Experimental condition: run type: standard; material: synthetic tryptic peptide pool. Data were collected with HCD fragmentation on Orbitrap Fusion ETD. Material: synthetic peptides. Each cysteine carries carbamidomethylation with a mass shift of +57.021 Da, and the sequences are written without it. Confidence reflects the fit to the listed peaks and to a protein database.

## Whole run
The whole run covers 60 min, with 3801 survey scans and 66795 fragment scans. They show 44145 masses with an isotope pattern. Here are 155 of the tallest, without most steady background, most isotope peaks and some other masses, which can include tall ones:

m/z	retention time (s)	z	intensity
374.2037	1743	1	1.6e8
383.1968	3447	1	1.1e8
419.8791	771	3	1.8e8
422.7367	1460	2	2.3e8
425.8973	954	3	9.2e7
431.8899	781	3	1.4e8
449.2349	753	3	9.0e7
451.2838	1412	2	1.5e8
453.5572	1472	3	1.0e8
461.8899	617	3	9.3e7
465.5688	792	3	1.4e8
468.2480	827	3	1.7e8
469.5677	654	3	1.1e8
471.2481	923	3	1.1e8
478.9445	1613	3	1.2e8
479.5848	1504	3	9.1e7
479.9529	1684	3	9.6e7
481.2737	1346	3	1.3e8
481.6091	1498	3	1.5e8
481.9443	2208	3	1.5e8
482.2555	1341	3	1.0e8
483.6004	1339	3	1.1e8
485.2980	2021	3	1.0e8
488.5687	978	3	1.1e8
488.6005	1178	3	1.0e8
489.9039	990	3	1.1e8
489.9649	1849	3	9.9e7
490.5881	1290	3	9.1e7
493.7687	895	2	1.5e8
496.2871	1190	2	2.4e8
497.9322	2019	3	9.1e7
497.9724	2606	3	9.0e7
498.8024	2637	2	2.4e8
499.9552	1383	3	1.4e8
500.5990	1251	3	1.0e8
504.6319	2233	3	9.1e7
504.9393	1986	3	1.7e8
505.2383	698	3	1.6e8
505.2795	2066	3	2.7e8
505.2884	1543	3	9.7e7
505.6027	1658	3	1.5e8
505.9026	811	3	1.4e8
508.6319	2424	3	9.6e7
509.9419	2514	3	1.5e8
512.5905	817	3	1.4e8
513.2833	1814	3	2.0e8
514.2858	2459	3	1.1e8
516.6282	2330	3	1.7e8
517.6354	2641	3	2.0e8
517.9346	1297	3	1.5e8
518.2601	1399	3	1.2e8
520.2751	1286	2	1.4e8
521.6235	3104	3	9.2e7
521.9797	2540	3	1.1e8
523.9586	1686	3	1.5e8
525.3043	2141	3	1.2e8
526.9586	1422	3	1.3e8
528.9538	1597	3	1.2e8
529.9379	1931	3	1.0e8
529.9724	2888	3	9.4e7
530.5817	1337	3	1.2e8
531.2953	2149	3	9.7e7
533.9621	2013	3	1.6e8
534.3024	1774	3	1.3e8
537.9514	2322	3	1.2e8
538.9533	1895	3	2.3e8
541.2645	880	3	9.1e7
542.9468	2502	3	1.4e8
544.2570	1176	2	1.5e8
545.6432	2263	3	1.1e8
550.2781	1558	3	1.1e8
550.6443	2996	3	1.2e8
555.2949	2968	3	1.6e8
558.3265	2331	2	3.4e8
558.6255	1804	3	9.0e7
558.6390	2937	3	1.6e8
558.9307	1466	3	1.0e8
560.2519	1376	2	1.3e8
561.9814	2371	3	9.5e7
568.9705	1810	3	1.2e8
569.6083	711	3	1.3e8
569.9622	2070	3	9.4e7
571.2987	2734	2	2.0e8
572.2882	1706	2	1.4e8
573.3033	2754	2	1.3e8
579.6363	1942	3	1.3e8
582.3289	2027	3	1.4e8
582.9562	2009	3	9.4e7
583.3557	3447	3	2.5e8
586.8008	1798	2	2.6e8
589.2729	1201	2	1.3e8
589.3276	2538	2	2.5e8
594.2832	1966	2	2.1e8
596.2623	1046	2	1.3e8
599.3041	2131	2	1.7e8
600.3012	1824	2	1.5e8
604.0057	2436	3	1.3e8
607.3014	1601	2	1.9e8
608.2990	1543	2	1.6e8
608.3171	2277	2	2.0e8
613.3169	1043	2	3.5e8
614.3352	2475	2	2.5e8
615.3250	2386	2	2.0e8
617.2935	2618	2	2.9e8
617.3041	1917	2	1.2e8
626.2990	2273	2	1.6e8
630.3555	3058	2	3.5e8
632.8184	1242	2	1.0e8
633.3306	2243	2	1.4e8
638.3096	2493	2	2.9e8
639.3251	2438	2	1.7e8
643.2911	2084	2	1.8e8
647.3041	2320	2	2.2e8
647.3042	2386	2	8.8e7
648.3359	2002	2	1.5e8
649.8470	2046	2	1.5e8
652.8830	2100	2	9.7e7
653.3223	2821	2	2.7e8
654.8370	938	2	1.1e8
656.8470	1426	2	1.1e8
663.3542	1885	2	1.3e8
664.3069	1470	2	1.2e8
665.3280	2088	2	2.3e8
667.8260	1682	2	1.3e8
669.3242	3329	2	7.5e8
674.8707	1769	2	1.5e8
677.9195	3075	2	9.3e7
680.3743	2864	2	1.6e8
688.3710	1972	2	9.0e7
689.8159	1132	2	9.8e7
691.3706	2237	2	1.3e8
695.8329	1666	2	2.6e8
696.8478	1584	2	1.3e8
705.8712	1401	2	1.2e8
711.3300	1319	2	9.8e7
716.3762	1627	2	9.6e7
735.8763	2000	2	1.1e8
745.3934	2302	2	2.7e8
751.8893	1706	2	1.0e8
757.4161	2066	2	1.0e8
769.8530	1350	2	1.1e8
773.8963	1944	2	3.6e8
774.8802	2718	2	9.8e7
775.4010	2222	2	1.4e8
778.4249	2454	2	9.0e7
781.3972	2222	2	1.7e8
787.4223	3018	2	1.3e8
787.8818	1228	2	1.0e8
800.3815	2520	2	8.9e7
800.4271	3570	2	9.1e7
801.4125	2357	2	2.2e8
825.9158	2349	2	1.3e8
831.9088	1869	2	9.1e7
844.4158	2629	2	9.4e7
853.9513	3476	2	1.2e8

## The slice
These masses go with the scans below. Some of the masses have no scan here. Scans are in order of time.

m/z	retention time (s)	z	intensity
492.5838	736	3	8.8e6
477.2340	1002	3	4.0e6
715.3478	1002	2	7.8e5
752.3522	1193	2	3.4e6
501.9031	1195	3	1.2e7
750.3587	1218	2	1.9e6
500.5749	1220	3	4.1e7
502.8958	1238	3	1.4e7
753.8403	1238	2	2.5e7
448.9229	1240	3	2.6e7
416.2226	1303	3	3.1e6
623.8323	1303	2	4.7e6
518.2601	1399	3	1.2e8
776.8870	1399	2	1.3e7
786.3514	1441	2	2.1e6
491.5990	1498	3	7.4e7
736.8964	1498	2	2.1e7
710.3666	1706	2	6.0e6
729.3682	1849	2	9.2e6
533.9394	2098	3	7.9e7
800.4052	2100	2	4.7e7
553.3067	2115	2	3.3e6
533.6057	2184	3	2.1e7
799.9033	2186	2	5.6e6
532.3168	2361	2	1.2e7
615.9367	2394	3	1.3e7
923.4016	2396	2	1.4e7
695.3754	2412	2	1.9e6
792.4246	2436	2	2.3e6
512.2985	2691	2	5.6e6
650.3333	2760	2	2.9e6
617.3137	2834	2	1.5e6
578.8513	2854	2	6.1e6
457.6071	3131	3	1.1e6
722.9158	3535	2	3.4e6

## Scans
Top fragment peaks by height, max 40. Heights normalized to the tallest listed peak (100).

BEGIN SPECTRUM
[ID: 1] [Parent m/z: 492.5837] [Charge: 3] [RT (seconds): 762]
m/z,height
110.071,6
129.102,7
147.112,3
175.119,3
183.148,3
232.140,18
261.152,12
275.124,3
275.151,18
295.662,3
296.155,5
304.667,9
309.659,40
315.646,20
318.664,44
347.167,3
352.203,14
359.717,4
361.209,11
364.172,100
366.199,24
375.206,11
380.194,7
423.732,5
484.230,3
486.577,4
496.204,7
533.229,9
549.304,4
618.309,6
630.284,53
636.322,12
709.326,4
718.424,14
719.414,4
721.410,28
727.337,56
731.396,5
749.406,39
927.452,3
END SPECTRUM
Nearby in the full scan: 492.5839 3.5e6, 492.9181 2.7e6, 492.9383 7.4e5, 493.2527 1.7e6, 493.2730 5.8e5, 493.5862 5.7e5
Proposed peptide: SRPAHSLPPGEDGR
Probability correct: 99%
Ion assignments:
y7^2	364.172
y7	727.337
y6	630.284
b6^2	318.664
b6-H2O^2	309.659
b7	749.406
a7	721.410
b7-H2O^2	366.199
y6^2	315.646
y2	232.140
b5^2	275.151
b6	636.322
b7^2	375.206
y5	533.229
PPGED internal	496.204
b6-H2O	618.309
H immonium	110.071
b8^2	423.732
b7-H2O	731.396
prec-H2O^3	486.577
y7-H2O	709.326
y1	175.119
y3	347.167
y9	927.452

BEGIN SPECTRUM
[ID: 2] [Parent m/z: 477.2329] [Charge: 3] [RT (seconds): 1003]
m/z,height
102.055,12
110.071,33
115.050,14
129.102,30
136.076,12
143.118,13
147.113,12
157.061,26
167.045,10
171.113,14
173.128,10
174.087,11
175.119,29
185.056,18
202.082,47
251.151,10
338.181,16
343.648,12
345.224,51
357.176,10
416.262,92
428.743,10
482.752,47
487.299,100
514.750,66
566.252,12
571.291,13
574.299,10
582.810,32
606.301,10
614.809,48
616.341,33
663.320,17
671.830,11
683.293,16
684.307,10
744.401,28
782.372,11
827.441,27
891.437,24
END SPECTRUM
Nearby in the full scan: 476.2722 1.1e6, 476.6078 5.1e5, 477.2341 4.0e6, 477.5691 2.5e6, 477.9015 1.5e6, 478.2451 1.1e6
Proposed peptide: SNSLHM[+15.9949]QEAAGIR
Probability correct: 99%
Ion assignments:
y5	487.299
y4	416.262
y9^2	514.750
y3	345.224
y11^2	614.809
b2	202.082
y9-CH4SO^2	482.752
y6	616.341
H immonium	110.071
y11-CH4SO^2	582.810
y1	175.119
y7	744.401
y8-CH4SO	827.441
y8	891.437
b2-NH3	185.056
y12-NH3^2	663.320
SLH internal	338.181
GI internal	171.113
y10^2	571.291
GI-CO internal	143.118
b6^2	343.648
E immonium	102.055
a2	174.087
y12^2	671.830
LH internal	251.151
y11-NH3^2	606.301

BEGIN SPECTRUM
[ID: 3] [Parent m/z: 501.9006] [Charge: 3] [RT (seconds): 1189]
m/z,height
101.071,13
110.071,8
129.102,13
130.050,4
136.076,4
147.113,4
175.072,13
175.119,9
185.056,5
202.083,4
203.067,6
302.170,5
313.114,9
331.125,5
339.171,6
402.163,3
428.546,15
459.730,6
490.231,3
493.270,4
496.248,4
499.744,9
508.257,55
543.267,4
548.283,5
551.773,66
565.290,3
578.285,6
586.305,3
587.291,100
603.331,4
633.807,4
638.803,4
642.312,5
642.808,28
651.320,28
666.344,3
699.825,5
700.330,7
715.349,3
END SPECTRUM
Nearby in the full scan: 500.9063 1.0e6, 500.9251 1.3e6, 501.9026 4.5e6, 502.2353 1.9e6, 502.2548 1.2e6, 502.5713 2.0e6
Proposed peptide: DSQASPWEGGASRR
Probability correct: 90%
Ion assignments:
y11^2	587.291
y10^2	551.773
y9^2	508.257
y12-NH3^2	642.808
y12^2	651.320
a2	175.072
Q immonium	101.071
b3-H2O	313.114
y1	175.119
y9-NH3^2	499.744
y11-H2O^2	578.285
y8^2	459.730
b2	203.067
b2-H2O	185.056
y6^2	302.170
b3	331.125
y12-H2O^2	642.312
y6	603.331
y7-NH3	715.349
y6-NH3	586.305
b4	402.163

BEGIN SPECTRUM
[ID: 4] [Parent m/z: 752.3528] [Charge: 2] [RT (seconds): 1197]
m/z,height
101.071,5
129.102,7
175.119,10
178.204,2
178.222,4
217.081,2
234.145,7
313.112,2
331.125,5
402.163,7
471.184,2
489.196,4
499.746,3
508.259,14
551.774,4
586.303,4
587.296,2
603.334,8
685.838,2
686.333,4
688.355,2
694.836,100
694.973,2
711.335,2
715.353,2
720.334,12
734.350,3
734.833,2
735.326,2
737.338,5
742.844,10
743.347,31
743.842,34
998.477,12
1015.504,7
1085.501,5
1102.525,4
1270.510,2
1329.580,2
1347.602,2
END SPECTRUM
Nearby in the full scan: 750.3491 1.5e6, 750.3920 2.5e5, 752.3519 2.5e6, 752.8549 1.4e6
The same neutral mass as scan 3, at another charge and at about the same time. Recurring here: that scan's b3, b4, y1, y6, y9^2, y10^2 and y11^2.
Proposed peptide: DSQASPWEGGASRR
Probability correct: 90%
Ion assignments:
y13^2	694.836
prec-NH3^2	743.842
prec-H2O^2	743.347
y9^2	508.259
y9-NH3	998.477
y1	175.119
y6	603.334
y9	1015.504
b4	402.163
Q immonium	101.071
y10-NH3	1085.501
b3	331.125
y10^2	551.774
y6-NH3	586.303
b5	489.196
y13-NH3^2	686.333
y10	1102.525
y9-NH3^2	499.746
y11^2	587.296
b5-H2O	471.184
b13	1329.580
y7-NH3	715.353
b3-H2O	313.112
y13-H2O^2	685.838

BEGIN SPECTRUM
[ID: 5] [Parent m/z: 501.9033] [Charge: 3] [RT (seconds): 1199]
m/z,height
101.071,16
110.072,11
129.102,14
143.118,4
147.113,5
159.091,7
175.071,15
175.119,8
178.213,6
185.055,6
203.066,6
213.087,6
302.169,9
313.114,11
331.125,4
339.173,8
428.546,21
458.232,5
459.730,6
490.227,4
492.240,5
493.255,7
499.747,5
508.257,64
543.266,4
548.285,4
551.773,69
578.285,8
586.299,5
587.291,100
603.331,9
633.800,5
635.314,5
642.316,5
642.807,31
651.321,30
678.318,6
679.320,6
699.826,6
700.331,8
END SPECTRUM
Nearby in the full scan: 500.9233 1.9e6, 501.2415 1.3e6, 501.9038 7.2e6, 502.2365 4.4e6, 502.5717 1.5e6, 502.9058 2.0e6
The same neutral mass as scan 4, at another charge and at about the same time. The peaks in common include that scan's b3, y1, y6, y9^2, y10^2 and y11^2.
Proposed peptide: DSQASPWEGGASRR
Probability correct: 99%
Ion assignments:
y11^2	587.291
y10^2	551.773
y9^2	508.257
y12-NH3^2	642.807
y12^2	651.321
Q immonium	101.071
a2	175.071
b3-H2O	313.114
y6	603.331
y6^2	302.169
y11-H2O^2	578.285
y1	175.119
W immonium	159.091
b2	203.066
y8^2	459.730
b2-H2O	185.055
y12-H2O^2	642.316
y9-NH3^2	499.747
y6-NH3	586.299
b3	331.125

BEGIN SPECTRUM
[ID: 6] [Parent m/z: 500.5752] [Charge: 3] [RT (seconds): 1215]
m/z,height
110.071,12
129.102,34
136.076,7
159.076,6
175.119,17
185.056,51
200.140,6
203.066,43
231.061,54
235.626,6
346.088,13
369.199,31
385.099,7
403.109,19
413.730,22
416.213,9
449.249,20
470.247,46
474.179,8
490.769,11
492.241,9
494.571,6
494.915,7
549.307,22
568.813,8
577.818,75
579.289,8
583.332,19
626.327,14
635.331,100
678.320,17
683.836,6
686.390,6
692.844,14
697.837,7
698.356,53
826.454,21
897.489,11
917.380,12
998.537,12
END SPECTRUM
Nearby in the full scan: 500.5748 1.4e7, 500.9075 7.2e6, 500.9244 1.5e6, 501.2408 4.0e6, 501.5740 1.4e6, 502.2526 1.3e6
Proposed peptide: DDDGVTAKDLTGHR
Probability correct: 99%
Ion assignments:
y12^2	635.331
y11^2	577.818
b2	231.061
y6	698.356
y4	470.247
a2	203.066
y3	369.199
y7^2	413.730
y10^2	549.307
y7	826.454
y8^2	449.249
y5	583.332
b4	403.109
y1	175.119
y13^2	692.844
y12-H2O^2	626.327
b3	346.088
y9	998.537
b9	917.380
H immonium	110.071
y8	897.489
y9-H2O^2	490.769
TAKD internal	416.213
y11-H2O^2	568.813
b4-H2O	385.099
y13-H2O^2	683.836
prec-H2O^3	494.571
TG internal	159.076
y4^2	235.626
AK internal	200.140

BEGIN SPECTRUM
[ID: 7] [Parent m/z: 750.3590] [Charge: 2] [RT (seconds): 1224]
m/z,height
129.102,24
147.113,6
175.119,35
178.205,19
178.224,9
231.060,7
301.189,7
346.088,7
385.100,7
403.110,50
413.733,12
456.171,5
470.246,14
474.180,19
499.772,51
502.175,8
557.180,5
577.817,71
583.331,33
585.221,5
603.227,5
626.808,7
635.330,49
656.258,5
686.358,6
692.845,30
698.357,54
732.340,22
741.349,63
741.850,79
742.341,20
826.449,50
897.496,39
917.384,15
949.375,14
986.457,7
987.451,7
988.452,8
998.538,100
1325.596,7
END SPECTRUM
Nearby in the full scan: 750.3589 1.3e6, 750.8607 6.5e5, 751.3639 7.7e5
The same neutral mass as scan 6, at another charge and at about the same time. Recurring here: scan 6's y6, y7, y7^2, y8, y9, y11^2, y12^2 and y13^2.
Proposed peptide: DDDGVTAKDLTGHR
Probability correct: 99%
Ion assignments:
y9	998.538
prec-NH3^2	741.850
y11^2	577.817
prec-H2O^2	741.349
y6	698.357
y9^2	499.772
b4	403.110
y7	826.449
y12^2	635.330
y8	897.496
y1	175.119
y5	583.331
y13^2	692.845
prec-NH3^2 M+1	742.341
a5	474.180
b9	917.384
y4	470.246
y7^2	413.733
b5	502.175
b2	231.060
b13	1325.596
b3	346.088
TAK internal	301.189
b4-H2O	385.100
b6	603.227
b7-H2O	656.258

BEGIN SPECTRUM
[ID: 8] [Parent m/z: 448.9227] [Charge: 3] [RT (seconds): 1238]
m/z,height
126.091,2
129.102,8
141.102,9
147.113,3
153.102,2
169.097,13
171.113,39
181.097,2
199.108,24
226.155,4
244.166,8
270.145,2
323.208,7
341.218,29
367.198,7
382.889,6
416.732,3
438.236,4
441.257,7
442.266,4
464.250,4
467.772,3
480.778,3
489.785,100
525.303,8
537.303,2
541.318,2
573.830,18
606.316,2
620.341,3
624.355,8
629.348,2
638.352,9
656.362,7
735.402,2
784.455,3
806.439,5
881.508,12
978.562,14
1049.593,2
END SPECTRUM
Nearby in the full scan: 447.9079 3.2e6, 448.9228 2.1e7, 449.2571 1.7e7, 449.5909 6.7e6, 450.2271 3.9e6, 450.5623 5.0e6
Proposed peptide: PTPAPPKDVTPPK
Probability correct: 99%
Ion assignments:
y9^2	489.785
y3^2	171.113
y3	341.218
b2	199.108
y11^2	573.830
y9	978.562
PA internal	169.097
y8	881.508
y6-H2O	638.352
PA-CO internal	141.102
y2	244.166
y1-H2O	129.102
y10^2	525.303
y12^2	624.355
y8^2	441.257
y6	656.362
b4	367.198
y3-H2O	323.208
y11^3	382.889
y4	442.266
b5	464.250
PPKD internal	438.236
y2-H2O	226.155
y7	784.455
y9-H2O^2	480.778
y1	147.113
y10	1049.593
b2-H2O	181.097
TPA internal	270.145
PAPPKD internal	606.316
PPKDV internal	537.303

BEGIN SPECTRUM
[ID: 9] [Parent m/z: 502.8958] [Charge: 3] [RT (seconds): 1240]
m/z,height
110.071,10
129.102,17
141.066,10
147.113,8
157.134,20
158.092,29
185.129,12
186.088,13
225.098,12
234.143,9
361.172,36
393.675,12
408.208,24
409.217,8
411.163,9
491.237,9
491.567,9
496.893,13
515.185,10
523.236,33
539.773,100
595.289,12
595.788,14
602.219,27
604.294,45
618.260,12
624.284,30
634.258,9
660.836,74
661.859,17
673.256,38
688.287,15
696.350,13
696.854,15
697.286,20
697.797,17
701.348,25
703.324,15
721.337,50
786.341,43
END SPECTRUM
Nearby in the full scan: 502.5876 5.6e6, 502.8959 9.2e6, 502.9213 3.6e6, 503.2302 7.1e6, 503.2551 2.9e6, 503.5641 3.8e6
Proposed peptide: IASHDFDPTDSSSK
Probability correct: 99%
Ion assignments:
y7	721.337
b7	786.341
y7^2	361.172
y5	523.236
y6	624.284
y4	408.208
a2	157.134
y1-H2O	129.102
y7-H2O	703.324
y13-H2O^2	688.287
prec-H2O^3	496.893
y11^2	618.260
b7^2	393.675
b2	185.129
SH internal	225.098
HDFD internal	515.185
H immonium	110.071
ASHD internal	411.163
y2	234.143
b4	409.217
y1	147.113

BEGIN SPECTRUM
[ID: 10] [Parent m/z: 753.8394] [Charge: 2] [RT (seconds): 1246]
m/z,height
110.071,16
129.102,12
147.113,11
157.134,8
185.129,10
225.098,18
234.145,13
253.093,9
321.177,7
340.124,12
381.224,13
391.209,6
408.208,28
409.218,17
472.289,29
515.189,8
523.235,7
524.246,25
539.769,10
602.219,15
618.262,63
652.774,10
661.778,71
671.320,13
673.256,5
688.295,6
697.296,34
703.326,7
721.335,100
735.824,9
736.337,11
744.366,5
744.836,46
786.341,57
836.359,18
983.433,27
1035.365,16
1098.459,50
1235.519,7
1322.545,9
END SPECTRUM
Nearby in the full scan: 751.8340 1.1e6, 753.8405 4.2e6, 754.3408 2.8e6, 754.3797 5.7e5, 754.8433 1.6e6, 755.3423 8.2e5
The same neutral mass as scan 9, in a different charge state and at about the same time. Shared peaks include that scan's b4, b7, y1, y2, y4, y5, y7 and y11^2.
Proposed peptide: IASHDFDPTDSSSK
Probability correct: 99%
Ion assignments:
y7	721.335
y12^2	661.778
y11^2	618.262
b7	786.341
y10	1098.459
prec-H2O^2	744.836
y13^2	697.296
y4	408.208
y9	983.433
b5	524.246
y8	836.359
SH internal	225.098
b4	409.218
H immonium	110.071
y2	234.145
a4	381.224
b6	671.320
SHD internal	340.124
y1-H2O	129.102
y1	147.113
y12-H2O^2	652.774
b2	185.129
HD internal	253.093
y12	1322.545
HDFD internal	515.189
a2	157.134
y11	1235.519
y7-H2O	703.326
y3	321.177
y5	523.235
b4-H2O	391.209
y13-H2O^2	688.295

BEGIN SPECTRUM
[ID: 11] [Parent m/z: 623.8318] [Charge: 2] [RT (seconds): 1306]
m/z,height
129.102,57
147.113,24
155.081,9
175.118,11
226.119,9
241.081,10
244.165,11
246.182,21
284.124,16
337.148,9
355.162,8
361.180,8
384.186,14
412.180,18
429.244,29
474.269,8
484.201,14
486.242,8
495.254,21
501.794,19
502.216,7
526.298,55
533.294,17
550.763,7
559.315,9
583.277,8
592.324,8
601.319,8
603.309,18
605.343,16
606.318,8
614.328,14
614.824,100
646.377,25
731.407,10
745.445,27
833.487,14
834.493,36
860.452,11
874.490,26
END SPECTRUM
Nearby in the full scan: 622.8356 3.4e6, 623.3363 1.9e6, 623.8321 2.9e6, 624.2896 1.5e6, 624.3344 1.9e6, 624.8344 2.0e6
Proposed peptide: EDKEVLSAEVK
Probability correct: 99%
Ion assignments:
prec-H2O^2	614.824
y1-H2O	129.102
y7	745.445
y8	874.490
y6	646.377
y1	147.113
y2	246.182
y9^2	501.794
y5	533.294
b4-H2O	484.201
y10^2	559.315
b5-H2O	583.277
b3-H2O	355.162
b4	502.216

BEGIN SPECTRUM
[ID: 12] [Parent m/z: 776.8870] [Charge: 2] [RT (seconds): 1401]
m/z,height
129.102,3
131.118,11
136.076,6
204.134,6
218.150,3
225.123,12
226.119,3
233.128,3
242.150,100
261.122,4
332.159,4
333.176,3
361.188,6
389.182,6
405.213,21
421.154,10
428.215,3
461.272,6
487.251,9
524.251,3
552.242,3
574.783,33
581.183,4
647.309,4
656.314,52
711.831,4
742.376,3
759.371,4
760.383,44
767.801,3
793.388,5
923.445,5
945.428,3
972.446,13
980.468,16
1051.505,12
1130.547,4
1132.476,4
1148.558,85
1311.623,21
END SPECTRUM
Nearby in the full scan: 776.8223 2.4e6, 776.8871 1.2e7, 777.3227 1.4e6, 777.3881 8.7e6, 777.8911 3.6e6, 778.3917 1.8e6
Proposed peptide: LQYPAGYPSDKEGK
Probability correct: 99%
Ion assignments:
b2	242.150
y11	1148.558
y12^2	656.314
y7	760.383
y11^2	574.783
y12	1311.623
b3	405.213
y9	980.468
b2-NH3	225.123
y10	1051.505
QYP internal	389.182
y2	204.134
y4	461.272
Y immonium	136.076
y8	923.445
b7	793.388
y11-H2O	1130.547
y13-NH3^2	711.831
y12-H2O^2	647.309
YPA internal	332.159
YP internal	261.122
y7-H2O	742.376
PSDK internal	428.215
y3	333.176
YP-CO internal	233.128
y1-H2O	129.102
PAG internal	226.119

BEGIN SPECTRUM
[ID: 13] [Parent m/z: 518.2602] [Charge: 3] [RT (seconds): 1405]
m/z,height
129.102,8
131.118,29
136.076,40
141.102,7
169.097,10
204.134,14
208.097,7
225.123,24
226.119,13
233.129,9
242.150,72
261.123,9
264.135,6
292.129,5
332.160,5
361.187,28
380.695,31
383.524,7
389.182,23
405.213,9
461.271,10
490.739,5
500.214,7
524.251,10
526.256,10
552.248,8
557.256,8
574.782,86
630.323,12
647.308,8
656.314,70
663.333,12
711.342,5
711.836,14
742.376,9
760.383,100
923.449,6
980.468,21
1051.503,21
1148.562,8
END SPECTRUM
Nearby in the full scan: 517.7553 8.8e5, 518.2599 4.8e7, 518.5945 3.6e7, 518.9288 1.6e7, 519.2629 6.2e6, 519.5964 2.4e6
Same neutral mass as scan 12, at another charge and at about the same time. Shared peaks include that scan's y4, y7, y8, y9, y10, y11, y11^2 and y12^2.
Proposed peptide: LQYPAGYPSDKEGK
Probability correct: 99%
Ion assignments:
y7	760.383
y11^2	574.782
b2	242.150
y12^2	656.314
Y immonium	136.076
y7^2	380.695
b2-NH3	225.123
QYP internal	389.182
y10	1051.503
y9	980.468
y2	204.134
y13-NH3^2	711.836
PAG internal	226.119
b6	630.323
y6	663.333
y4	461.271
y10^2	526.256
PA internal	169.097
b3	405.213
YP-CO internal	233.129
YP internal	261.123
y7-H2O	742.376
PSDKE internal	557.256
y11	1148.562
y12-H2O^2	647.308
y1-H2O	129.102
PA-CO internal	141.102
y11^3	383.524
y8	923.449
QY-CO internal	264.135
y13-H2O^2	711.342
y9^2	490.739
QY internal	292.129
YPA internal	332.160

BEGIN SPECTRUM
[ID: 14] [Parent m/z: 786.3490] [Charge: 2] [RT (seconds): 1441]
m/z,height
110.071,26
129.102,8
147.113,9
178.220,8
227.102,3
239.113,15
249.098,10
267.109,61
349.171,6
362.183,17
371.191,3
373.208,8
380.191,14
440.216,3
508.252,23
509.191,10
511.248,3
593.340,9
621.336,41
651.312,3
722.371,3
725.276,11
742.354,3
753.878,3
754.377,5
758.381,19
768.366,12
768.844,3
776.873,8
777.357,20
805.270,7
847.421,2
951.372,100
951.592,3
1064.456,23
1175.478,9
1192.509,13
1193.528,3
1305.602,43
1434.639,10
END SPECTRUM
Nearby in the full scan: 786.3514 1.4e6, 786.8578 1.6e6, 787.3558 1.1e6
Proposed peptide: EHLQLPESECSDK
Probability correct: 90%
Ion assignments:
y8	951.372
b2	267.109
y11	1305.602
b5	621.336
H immonium	110.071
b4	508.252
y9	1064.456
prec-H2O^2	777.357
b3-H2O	362.183
a2	239.113
b3	380.191
y10	1192.509
y6	725.276
b2-H2O	249.098
y1	147.113
a5	593.340
y10-NH3	1175.478
y1-H2O	129.102
y3	349.171
y10 M+1	1193.528
PE internal	227.102
b7	847.421

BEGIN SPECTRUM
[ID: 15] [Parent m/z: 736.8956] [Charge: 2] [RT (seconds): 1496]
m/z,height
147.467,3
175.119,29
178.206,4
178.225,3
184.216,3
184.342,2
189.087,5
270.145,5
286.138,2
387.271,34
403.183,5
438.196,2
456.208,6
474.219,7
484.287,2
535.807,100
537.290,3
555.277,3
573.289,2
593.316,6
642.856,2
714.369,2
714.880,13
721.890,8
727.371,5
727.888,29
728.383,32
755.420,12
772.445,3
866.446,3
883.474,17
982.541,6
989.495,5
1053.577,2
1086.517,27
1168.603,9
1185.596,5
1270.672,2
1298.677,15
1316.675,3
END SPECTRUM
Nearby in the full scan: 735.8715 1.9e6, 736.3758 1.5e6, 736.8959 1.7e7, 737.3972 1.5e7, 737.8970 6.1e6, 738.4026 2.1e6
Proposed peptide: STVDAVQGGRDVLR
Probability correct: 99%
Ion assignments:
y10^2	535.807
y3	387.271
prec-NH3^2	728.383
prec-H2O^2	727.888
y1	175.119
b11	1086.517
y8-NH3	883.474
b13	1298.677
y7-NH3	755.420
b5	474.219
b5-H2O	456.208
y9-NH3	982.541
b3-H2O	270.145
b2	189.087
b12	1185.596
b4	403.183
b6-H2O	555.277
y7	772.445
y10-NH3	1053.577
VDA internal	286.138
b6	573.289
y12^2	642.856
y4-H2O	484.287
a13	1270.672

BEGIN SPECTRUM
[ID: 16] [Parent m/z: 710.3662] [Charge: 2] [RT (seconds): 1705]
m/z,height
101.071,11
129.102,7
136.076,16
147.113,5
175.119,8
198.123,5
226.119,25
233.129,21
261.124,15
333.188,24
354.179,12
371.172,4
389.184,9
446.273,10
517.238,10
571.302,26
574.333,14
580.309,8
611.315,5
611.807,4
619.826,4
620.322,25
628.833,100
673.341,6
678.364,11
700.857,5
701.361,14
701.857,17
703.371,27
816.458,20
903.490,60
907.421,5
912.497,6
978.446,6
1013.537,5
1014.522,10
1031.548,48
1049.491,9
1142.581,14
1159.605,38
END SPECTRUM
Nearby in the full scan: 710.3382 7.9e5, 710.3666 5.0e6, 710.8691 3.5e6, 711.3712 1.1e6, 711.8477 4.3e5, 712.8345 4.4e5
Proposed peptide: YPQQSLEQIGTR
Probability correct: 99%
Ion assignments:
y11^2	628.833
y8	903.490
y9	1031.548
y10	1159.605
y6	703.371
y10-H2O^2	571.302
PQ internal	226.119
y11-NH3^2	620.322
y3	333.188
a2	233.129
y7	816.458
prec-NH3^2	701.857
Y immonium	136.076
b2	261.124
y5	574.333
y10-NH3	1142.581
prec-H2O^2	701.361
PQQ internal	354.179
Q immonium	101.071
y9-NH3	1014.522
b4	517.238
y4	446.273
b3	389.184
y1	175.119
y10^2	580.309
y9-H2O	1013.537
PQ-CO internal	198.123
b3-H2O	371.172
y11-H2O^2	619.826

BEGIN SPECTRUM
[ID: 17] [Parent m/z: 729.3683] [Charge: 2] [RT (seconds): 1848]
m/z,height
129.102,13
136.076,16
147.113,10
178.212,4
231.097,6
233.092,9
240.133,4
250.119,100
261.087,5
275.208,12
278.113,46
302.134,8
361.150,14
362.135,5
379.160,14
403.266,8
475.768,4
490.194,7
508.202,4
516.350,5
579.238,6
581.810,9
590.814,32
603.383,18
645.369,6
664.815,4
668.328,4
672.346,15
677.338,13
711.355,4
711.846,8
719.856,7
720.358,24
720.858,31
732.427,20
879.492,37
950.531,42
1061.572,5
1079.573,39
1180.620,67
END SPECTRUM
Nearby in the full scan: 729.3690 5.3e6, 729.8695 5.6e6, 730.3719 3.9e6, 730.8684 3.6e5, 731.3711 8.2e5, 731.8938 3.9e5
Proposed peptide: NYTEAFESLQKK
Probability correct: 99%
Ion assignments:
a2	250.119
y10	1180.620
b2	278.113
y8	950.531
y9	1079.573
y7	879.492
y10^2	590.814
prec-NH3^2	720.858
prec-H2O^2	720.358
y6	732.427
y5	603.383
Y immonium	136.076
y11^2	672.346
b3	379.160
b3-H2O	361.150
y1-H2O	129.102
y2	275.208
y1	147.113
y10-H2O^2	581.810
y3	403.266
TEA internal	302.134
b4-H2O	490.194
b5	579.238
TE internal	231.097
y4	516.350
y9-H2O	1061.572
b2-NH3	261.087
b3-NH3	362.135
b4	508.202
y8^2	475.768

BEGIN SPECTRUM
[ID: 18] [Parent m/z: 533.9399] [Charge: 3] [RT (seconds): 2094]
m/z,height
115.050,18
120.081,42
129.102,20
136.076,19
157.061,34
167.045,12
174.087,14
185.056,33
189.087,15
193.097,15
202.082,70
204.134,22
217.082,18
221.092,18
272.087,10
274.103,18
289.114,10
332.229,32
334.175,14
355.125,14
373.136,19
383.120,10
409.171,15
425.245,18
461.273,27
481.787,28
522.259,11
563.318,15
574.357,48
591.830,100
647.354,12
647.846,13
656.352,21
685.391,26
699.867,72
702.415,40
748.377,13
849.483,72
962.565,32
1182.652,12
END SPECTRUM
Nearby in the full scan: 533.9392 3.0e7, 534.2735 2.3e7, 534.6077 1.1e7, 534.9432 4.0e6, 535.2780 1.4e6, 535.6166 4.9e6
Proposed peptide: SNSEGYLFQLEKGK
Probability correct: 99%
Ion assignments:
y10^2	591.830
y12^2	699.867
y7	849.483
b2	202.082
y5	574.357
F immonium	120.081
y6	702.415
b2-NH3	185.056
y3	332.229
y8	962.565
y8^2	481.787
y4	461.273
y6-NH3	685.391
y2	204.134
y11^2	656.352
y1-H2O	129.102
Y immonium	136.076
GY internal	221.092
y7^2	425.245
SEG internal	274.103
SE internal	217.082
GY-CO internal	193.097
SE-CO internal	189.087
y9^2	563.318
a2	174.087
GYL internal	334.175
y13-NH3^2	748.377
y10	1182.652
b3-NH3	272.087
b3	289.114

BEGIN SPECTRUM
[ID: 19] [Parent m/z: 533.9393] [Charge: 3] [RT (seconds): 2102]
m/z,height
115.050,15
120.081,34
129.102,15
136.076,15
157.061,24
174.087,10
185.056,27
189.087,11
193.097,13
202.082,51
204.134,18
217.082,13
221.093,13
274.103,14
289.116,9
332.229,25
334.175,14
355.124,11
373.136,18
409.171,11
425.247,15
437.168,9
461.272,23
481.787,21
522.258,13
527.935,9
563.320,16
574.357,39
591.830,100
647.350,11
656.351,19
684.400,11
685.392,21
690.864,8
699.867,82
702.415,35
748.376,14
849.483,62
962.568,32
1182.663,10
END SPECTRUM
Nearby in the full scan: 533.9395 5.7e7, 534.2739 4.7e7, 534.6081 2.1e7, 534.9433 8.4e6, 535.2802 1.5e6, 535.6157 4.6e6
Same precursor as scan 18 and at about the same time. Shared peaks include that scan's y7^2, y8, y8^2, y9^2, y10, y10^2, y11^2 and y12^2.
Proposed peptide: SNSEGYLFQLEKGK
Probability correct: 99%
Ion assignments:
y10^2	591.830
y12^2	699.867
y7	849.483
b2	202.082
y5	574.357
y6	702.415
F immonium	120.081
y8	962.568
b2-NH3	185.056
y3	332.229
y4	461.272
y8^2	481.787
y6-NH3	685.392
y11^2	656.351
y2	204.134
y9^2	563.320
y7^2	425.247
y1-H2O	129.102
Y immonium	136.076
y13-NH3^2	748.376
GYL internal	334.175
SEG internal	274.103
GY-CO internal	193.097
GY internal	221.093
SE internal	217.082
y11-H2O^2	647.350
y6-H2O	684.400
SE-CO internal	189.087
a2	174.087
y10	1182.663
b3	289.116
prec-H2O^3	527.935
SEGY internal	437.168
y12-H2O^2	690.864

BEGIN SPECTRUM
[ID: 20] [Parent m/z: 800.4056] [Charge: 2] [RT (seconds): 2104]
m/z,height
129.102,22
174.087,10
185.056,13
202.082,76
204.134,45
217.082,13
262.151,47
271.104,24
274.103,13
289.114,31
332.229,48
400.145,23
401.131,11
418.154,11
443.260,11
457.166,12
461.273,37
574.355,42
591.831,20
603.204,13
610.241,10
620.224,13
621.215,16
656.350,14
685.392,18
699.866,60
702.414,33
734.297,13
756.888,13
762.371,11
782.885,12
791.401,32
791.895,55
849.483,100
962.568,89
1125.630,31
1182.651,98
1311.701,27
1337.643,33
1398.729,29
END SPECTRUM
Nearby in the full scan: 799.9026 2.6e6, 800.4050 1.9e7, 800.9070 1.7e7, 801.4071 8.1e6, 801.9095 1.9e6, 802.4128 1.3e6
Same neutral mass as scan 19, in a different charge state and at about the same time. Recurring here: scan 19's y5, y6, y7, y8, y10, y10^2, y11^2 and y12^2.
Proposed peptide: SNSEGYLFQLEKGK
Probability correct: 99%
Ion assignments:
y7	849.483
y10	1182.651
y8	962.568
b2	202.082
y12^2	699.866
prec-NH3^2	791.895
y3	332.229
y2	204.134
y5	574.355
y4	461.273
y6	702.414
prec-H2O^2	791.401
y9	1125.630
b3	289.114
y12	1398.729
y11	1311.701
b3-H2O	271.104
b4-H2O	400.145
y1-H2O	129.102
y10^2	591.831
y6-NH3	685.392
b6-NH3	621.215
y11^2	656.350
SEG internal	274.103
SE internal	217.082
b7-NH3	734.297
b2-NH3	185.056
y13^2	756.888
b5-H2O	457.166
y4-H2O	443.260
b4	418.154
b4-NH3	401.131
a2	174.087

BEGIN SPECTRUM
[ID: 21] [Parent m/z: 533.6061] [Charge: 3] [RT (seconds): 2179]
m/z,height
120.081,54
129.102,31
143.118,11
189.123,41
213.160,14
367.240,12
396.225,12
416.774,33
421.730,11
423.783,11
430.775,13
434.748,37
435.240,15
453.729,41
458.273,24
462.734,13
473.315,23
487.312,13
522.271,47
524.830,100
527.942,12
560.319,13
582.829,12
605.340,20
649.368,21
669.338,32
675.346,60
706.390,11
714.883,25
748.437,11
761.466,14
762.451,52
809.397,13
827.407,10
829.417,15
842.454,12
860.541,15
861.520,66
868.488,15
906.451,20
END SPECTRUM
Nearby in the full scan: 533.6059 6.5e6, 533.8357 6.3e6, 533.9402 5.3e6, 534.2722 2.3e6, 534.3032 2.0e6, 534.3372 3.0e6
Proposed peptide: KVANFDPGTFSLM[+15.9949]R
Probability correct: 99%
Ion assignments:
b6	675.346
F immonium	120.081
y4	522.271
y8-H2O^2	453.729
y5	669.338
y4-CH4SO	458.273
y8-H2O	906.451
y5-CH4SO	605.340
y3	435.240
b8	829.417
y8^2	462.734
b5	560.319
y7-H2O	809.397
b4-NH3	396.225
y6-CH4SO	706.390
y7	827.407

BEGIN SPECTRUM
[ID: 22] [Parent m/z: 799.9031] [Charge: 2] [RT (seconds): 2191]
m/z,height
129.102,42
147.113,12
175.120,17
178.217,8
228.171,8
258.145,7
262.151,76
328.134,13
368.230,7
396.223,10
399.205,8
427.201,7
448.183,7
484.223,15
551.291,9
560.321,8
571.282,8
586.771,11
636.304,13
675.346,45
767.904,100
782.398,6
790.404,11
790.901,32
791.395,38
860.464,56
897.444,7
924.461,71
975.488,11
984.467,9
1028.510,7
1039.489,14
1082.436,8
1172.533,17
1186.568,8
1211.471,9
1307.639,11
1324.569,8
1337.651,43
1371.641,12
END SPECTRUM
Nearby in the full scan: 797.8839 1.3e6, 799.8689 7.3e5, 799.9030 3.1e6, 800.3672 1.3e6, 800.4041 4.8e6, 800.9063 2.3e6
Proposed peptide: KVANFDPGTFSLM[+15.9949]R
Probability correct: 90%
Ion assignments:
prec-CH4SO^2	767.904
y8	924.461
y8-CH4SO	860.464
b6	675.346
prec-NH3^2	791.395
prec-H2O^2	790.901
y1	175.120
y9	1039.489
y12	1371.641
y9-CH4SO	975.488
y12-CH4SO	1307.639
b4-NH3	396.223
b2	228.171
b5	560.321
y10	1186.568
ANFD internal	448.183

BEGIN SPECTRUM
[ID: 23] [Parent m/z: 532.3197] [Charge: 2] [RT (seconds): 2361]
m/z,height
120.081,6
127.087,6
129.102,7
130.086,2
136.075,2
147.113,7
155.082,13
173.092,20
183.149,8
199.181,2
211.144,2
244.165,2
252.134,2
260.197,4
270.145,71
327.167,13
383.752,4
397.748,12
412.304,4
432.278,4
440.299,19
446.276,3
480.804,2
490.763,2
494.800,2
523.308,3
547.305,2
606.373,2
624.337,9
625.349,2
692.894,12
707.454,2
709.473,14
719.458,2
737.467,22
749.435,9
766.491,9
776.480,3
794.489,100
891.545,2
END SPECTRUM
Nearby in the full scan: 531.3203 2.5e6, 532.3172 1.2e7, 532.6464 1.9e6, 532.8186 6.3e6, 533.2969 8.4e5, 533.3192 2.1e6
Proposed peptide: GRLLPSLGPPG
Probability correct: 98%
Ion assignments:
b8	794.489
y3	270.145
b7	737.467
y2	173.092
b4	440.299
a7	709.473
y4	327.167
y2-H2O	155.082
b8^2	397.748
a8	766.491
y7	624.337
LP-CO internal	183.149
a4	412.304
prec-H2O^2	523.308
b8-H2O	776.480
b9^2	446.276
b10^2	494.800
LP internal	211.144
b6-H2O	606.373
b7-H2O	719.458
y7 M+1	625.349
b9	891.545
y3-H2O	252.134

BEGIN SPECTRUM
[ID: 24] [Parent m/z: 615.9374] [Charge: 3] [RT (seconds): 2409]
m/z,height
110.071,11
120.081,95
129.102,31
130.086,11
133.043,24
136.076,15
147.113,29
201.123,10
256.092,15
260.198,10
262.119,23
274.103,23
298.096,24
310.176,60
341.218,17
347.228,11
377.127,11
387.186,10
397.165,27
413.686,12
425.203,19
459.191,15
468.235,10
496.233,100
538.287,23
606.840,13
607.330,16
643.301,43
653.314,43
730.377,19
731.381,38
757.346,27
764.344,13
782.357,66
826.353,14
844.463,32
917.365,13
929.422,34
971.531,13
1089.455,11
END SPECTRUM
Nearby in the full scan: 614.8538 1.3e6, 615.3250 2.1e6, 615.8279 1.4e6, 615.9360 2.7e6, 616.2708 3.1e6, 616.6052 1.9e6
Proposed peptide: HCVVFNCFEDLDYK
Probability correct: 99%
Ion assignments:
b4	496.233
F immonium	120.081
y6	782.357
y2	310.176
b5	643.301
y5	653.314
y7	929.422
y1-H2O	129.102
y1	147.113
b3	397.165
b6	757.346
C(cam) immonium	133.043
b2	298.096
FN internal	262.119
y4	538.287
y3	425.203
Y immonium	136.076
b7^2	459.191
y6-H2O	764.344
y1-NH3	130.086
H immonium	110.071
y8	1089.455
a4	468.235

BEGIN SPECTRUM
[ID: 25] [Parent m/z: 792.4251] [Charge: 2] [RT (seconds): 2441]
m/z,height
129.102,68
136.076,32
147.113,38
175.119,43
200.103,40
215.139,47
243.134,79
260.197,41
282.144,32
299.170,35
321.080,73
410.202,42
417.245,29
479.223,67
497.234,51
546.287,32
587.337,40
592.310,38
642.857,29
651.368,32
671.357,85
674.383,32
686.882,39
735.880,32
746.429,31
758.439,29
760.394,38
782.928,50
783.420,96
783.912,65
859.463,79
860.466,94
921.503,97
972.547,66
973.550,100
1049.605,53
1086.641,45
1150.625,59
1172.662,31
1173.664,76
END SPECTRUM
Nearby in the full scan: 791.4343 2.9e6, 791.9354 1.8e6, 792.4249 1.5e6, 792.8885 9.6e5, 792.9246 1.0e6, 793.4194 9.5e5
Proposed peptide: LEYEKYQELQLK
Probability correct: 90%
Ion assignments:
y7	921.503
prec-H2O^2	783.420
y10^2	671.357
b2	243.134
y1-H2O	129.102
prec-NH3^2	783.912
y8	1049.605
a2	215.139
y2	260.197
y1	147.113
Y immonium	136.076
y11^2	735.880
y6	758.439

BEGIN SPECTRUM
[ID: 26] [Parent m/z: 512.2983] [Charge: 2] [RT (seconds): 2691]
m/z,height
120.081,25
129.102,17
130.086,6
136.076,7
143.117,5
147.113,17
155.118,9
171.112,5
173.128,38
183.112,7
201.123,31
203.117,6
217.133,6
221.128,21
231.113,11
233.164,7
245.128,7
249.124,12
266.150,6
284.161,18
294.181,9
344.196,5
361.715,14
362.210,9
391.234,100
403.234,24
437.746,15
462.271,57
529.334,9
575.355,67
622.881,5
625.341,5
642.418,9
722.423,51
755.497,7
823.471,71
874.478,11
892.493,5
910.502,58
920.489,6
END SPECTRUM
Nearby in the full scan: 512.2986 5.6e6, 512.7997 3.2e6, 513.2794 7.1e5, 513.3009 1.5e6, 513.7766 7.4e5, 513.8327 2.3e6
Proposed peptide: LSTFLAPFK
Probability correct: 99%
Ion assignments:
y3	391.234
y7	823.471
y5	575.355
y8	910.502
y4	462.271
y6	722.423
a2	173.128
b2	201.123
F immonium	120.081
y7-H2O^2	403.234
TF-CO internal	221.128
b3-H2O	284.161
y1	147.113
y1-H2O	129.102
y6^2	361.715
TF internal	249.124
TF-H2O internal	231.113
y2	294.181
TFL internal	362.210
PF internal	245.128
b2-H2O	183.112
PF-CO internal	217.133
y1-NH3	130.086
y8-H2O	892.493
TFL-H2O internal	344.196

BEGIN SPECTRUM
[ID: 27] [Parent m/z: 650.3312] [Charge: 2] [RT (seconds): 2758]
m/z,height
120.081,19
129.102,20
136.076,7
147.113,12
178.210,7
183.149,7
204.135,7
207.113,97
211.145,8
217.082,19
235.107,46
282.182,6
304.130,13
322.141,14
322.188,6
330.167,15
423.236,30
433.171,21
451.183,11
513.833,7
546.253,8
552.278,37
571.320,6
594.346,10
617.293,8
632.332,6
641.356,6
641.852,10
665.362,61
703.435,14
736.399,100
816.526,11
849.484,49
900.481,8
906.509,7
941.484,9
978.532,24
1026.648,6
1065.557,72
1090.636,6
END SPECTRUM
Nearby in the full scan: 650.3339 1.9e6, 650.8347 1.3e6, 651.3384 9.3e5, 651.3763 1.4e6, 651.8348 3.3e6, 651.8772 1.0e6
Proposed peptide: SFSELALETRF
Probability correct: 99%
Ion assignments:
y6	736.399
a2	207.113
y9	1065.557
y5	665.362
y7	849.484
b2	235.107
y4	552.278
y3	423.236
y8	978.532
b4-H2O	433.171
SE internal	217.082
F immonium	120.081
SEL internal	330.167
b3	322.141
b3-H2O	304.130
b4	451.183
b5-H2O	546.253
b6-H2O	617.293
y2	322.188

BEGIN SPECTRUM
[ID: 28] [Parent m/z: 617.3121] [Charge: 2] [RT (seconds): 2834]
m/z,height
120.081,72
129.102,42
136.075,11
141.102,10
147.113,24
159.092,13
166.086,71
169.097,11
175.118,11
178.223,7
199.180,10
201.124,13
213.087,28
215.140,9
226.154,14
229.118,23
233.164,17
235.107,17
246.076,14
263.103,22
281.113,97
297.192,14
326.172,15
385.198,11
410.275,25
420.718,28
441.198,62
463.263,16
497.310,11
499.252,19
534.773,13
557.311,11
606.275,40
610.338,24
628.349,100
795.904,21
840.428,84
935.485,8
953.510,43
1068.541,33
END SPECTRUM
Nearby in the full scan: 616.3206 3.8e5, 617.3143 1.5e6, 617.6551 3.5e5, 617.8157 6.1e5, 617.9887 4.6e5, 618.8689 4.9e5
Proposed peptide: APKISMPDIDF
Probability correct: 99%
Ion assignments:
b6	628.349
y2	281.113
b8	840.428
F immonium	120.081
y1	166.086
PDID internal	441.198
b9	953.510
y5	606.275
b10	1068.541
PD internal	213.087
b8^2	420.718
b4	410.275
b6-H2O	610.338
DI internal	229.118
y2-H2O	263.103
PDI internal	326.172
PK internal	226.154
b3	297.192
b10^2	534.773
IS internal	201.124
b2	169.097
b5	497.310
PKISM internal	557.311
a2	141.102

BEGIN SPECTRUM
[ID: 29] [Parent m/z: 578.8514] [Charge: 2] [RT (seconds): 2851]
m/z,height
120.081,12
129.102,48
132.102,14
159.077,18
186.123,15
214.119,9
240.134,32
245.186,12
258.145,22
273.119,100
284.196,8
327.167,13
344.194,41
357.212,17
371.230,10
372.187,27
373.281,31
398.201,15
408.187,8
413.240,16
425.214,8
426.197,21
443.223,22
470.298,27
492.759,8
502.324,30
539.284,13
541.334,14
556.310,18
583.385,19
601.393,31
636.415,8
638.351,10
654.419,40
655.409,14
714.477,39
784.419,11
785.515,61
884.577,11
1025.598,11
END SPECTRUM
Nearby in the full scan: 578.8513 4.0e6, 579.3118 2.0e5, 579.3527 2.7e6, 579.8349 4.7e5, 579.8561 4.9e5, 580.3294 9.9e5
Proposed peptide: TGNVALVEKLL
Probability correct: 99%
Ion assignments:
b3	273.119
y7	785.515
a4	344.194
y6	714.477
EK-H2O internal	240.134
y5	601.393
y3	373.281
y4	502.324
LVEK internal	470.298
b4	372.187
EK internal	258.145
b5	443.223
b5-NH3	426.197
y5-H2O	583.385
b6	556.310
b2	159.077
VEK internal	357.212
ALVE internal	413.240
NV-CO internal	186.123
y1	132.102
b6-NH3	539.284
y2	245.186
y8	884.577
b10	1025.598
b8	784.419
EKL internal	371.230
b7-NH3	638.351
NV internal	214.119
VAL internal	284.196
b5-H2O	425.214

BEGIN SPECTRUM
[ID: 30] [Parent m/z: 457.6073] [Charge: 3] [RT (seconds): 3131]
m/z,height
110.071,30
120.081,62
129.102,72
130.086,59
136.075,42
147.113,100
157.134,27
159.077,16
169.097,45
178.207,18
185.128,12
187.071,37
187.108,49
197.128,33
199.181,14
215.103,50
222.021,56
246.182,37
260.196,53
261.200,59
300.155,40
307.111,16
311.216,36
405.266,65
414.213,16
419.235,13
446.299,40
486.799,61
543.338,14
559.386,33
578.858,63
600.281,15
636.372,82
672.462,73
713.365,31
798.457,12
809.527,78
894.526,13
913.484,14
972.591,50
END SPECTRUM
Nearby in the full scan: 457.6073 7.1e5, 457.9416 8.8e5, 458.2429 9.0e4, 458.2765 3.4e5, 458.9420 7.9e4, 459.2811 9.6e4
Proposed peptide: VDALYHLLSIVK
Probability correct: 99%
Ion assignments:
y1	147.113
y11^2	636.372
y7	809.527
y6	672.462
y1-H2O	129.102
y7^2	405.266
y10^2	578.858
y8^2	486.799
y1-NH3	130.086
y8	972.591
b2	215.103
a2	187.108
Y immonium	136.075
DAL internal	300.155
y4	446.299
y2	246.182
DA internal	187.071
y5	559.386
H immonium	110.071
AL-CO internal	157.134
LYH internal	414.213
DA-CO internal	159.077
y9^2	543.338
AL internal	185.128

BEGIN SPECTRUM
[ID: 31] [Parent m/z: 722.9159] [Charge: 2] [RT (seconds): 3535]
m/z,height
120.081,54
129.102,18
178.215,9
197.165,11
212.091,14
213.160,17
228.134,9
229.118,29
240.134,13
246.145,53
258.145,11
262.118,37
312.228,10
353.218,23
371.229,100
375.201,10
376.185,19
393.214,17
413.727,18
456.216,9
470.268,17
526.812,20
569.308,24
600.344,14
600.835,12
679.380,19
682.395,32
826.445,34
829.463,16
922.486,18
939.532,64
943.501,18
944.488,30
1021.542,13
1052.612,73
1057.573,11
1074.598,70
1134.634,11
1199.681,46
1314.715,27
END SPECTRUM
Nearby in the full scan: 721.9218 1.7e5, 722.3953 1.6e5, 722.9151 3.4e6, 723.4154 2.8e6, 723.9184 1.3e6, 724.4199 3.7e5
Proposed peptide: KEIPPNFLLFNL
Probability correct: 99%
Ion assignments:
b3	371.229
b9	1052.612
y9	1074.598
b8	939.532
F immonium	120.081
y2	246.145
b10	1199.681
NF internal	262.118
b7	826.445
PPNFLL internal	682.395
y2-NH3	229.118
PPNFL internal	569.308
b3-H2O	353.218
b9^2	526.812
b6	679.380
y3-NH3	376.185
b7^2	413.727
y3	393.214
b8^2	470.268
b10^2	600.344
b2-H2O	240.134
b10^2 M+1	600.835
b2	258.145
y9-NH3	1057.573
y3-H2O	375.201
y2-H2O	228.134

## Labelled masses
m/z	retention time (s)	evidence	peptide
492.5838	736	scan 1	SRPAHSLPPGEDGR
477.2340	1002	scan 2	SNSLHM[+15.9949]QEAAGIR
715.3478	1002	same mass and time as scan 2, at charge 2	SNSLHM[+15.9949]QEAAGIR
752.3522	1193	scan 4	DSQASPWEGGASRR
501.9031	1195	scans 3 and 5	DSQASPWEGGASRR
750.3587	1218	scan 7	DDDGVTAKDLTGHR
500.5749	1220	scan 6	DDDGVTAKDLTGHR
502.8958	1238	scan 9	IASHDFDPTDSSSK
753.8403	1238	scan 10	IASHDFDPTDSSSK
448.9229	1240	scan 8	PTPAPPKDVTPPK
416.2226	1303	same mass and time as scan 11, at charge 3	EDKEVLSAEVK
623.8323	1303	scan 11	EDKEVLSAEVK
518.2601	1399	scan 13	LQYPAGYPSDKEGK
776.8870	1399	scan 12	LQYPAGYPSDKEGK
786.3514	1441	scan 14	EHLQLPESECSDK
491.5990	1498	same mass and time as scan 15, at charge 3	STVDAVQGGRDVLR
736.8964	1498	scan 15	STVDAVQGGRDVLR
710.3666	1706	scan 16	YPQQSLEQIGTR
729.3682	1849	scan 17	NYTEAFESLQKK
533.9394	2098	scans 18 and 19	SNSEGYLFQLEKGK
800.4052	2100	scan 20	SNSEGYLFQLEKGK
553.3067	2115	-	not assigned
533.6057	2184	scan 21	KVANFDPGTFSLM[+15.9949]R
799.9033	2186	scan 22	KVANFDPGTFSLM[+15.9949]R
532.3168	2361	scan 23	GRLLPSLGPPG
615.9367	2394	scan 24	HCVVFNCFEDLDYK
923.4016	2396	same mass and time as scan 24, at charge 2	HCVVFNCFEDLDYK
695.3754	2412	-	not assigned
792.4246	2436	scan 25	LEYEKYQELQLK
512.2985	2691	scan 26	LSTFLAPFK
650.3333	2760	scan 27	SFSELALETRF
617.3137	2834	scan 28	APKISMPDIDF
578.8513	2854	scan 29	TGNVALVEKLL
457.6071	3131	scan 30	VDALYHLLSIVK
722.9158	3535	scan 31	KEIPPNFLLFNL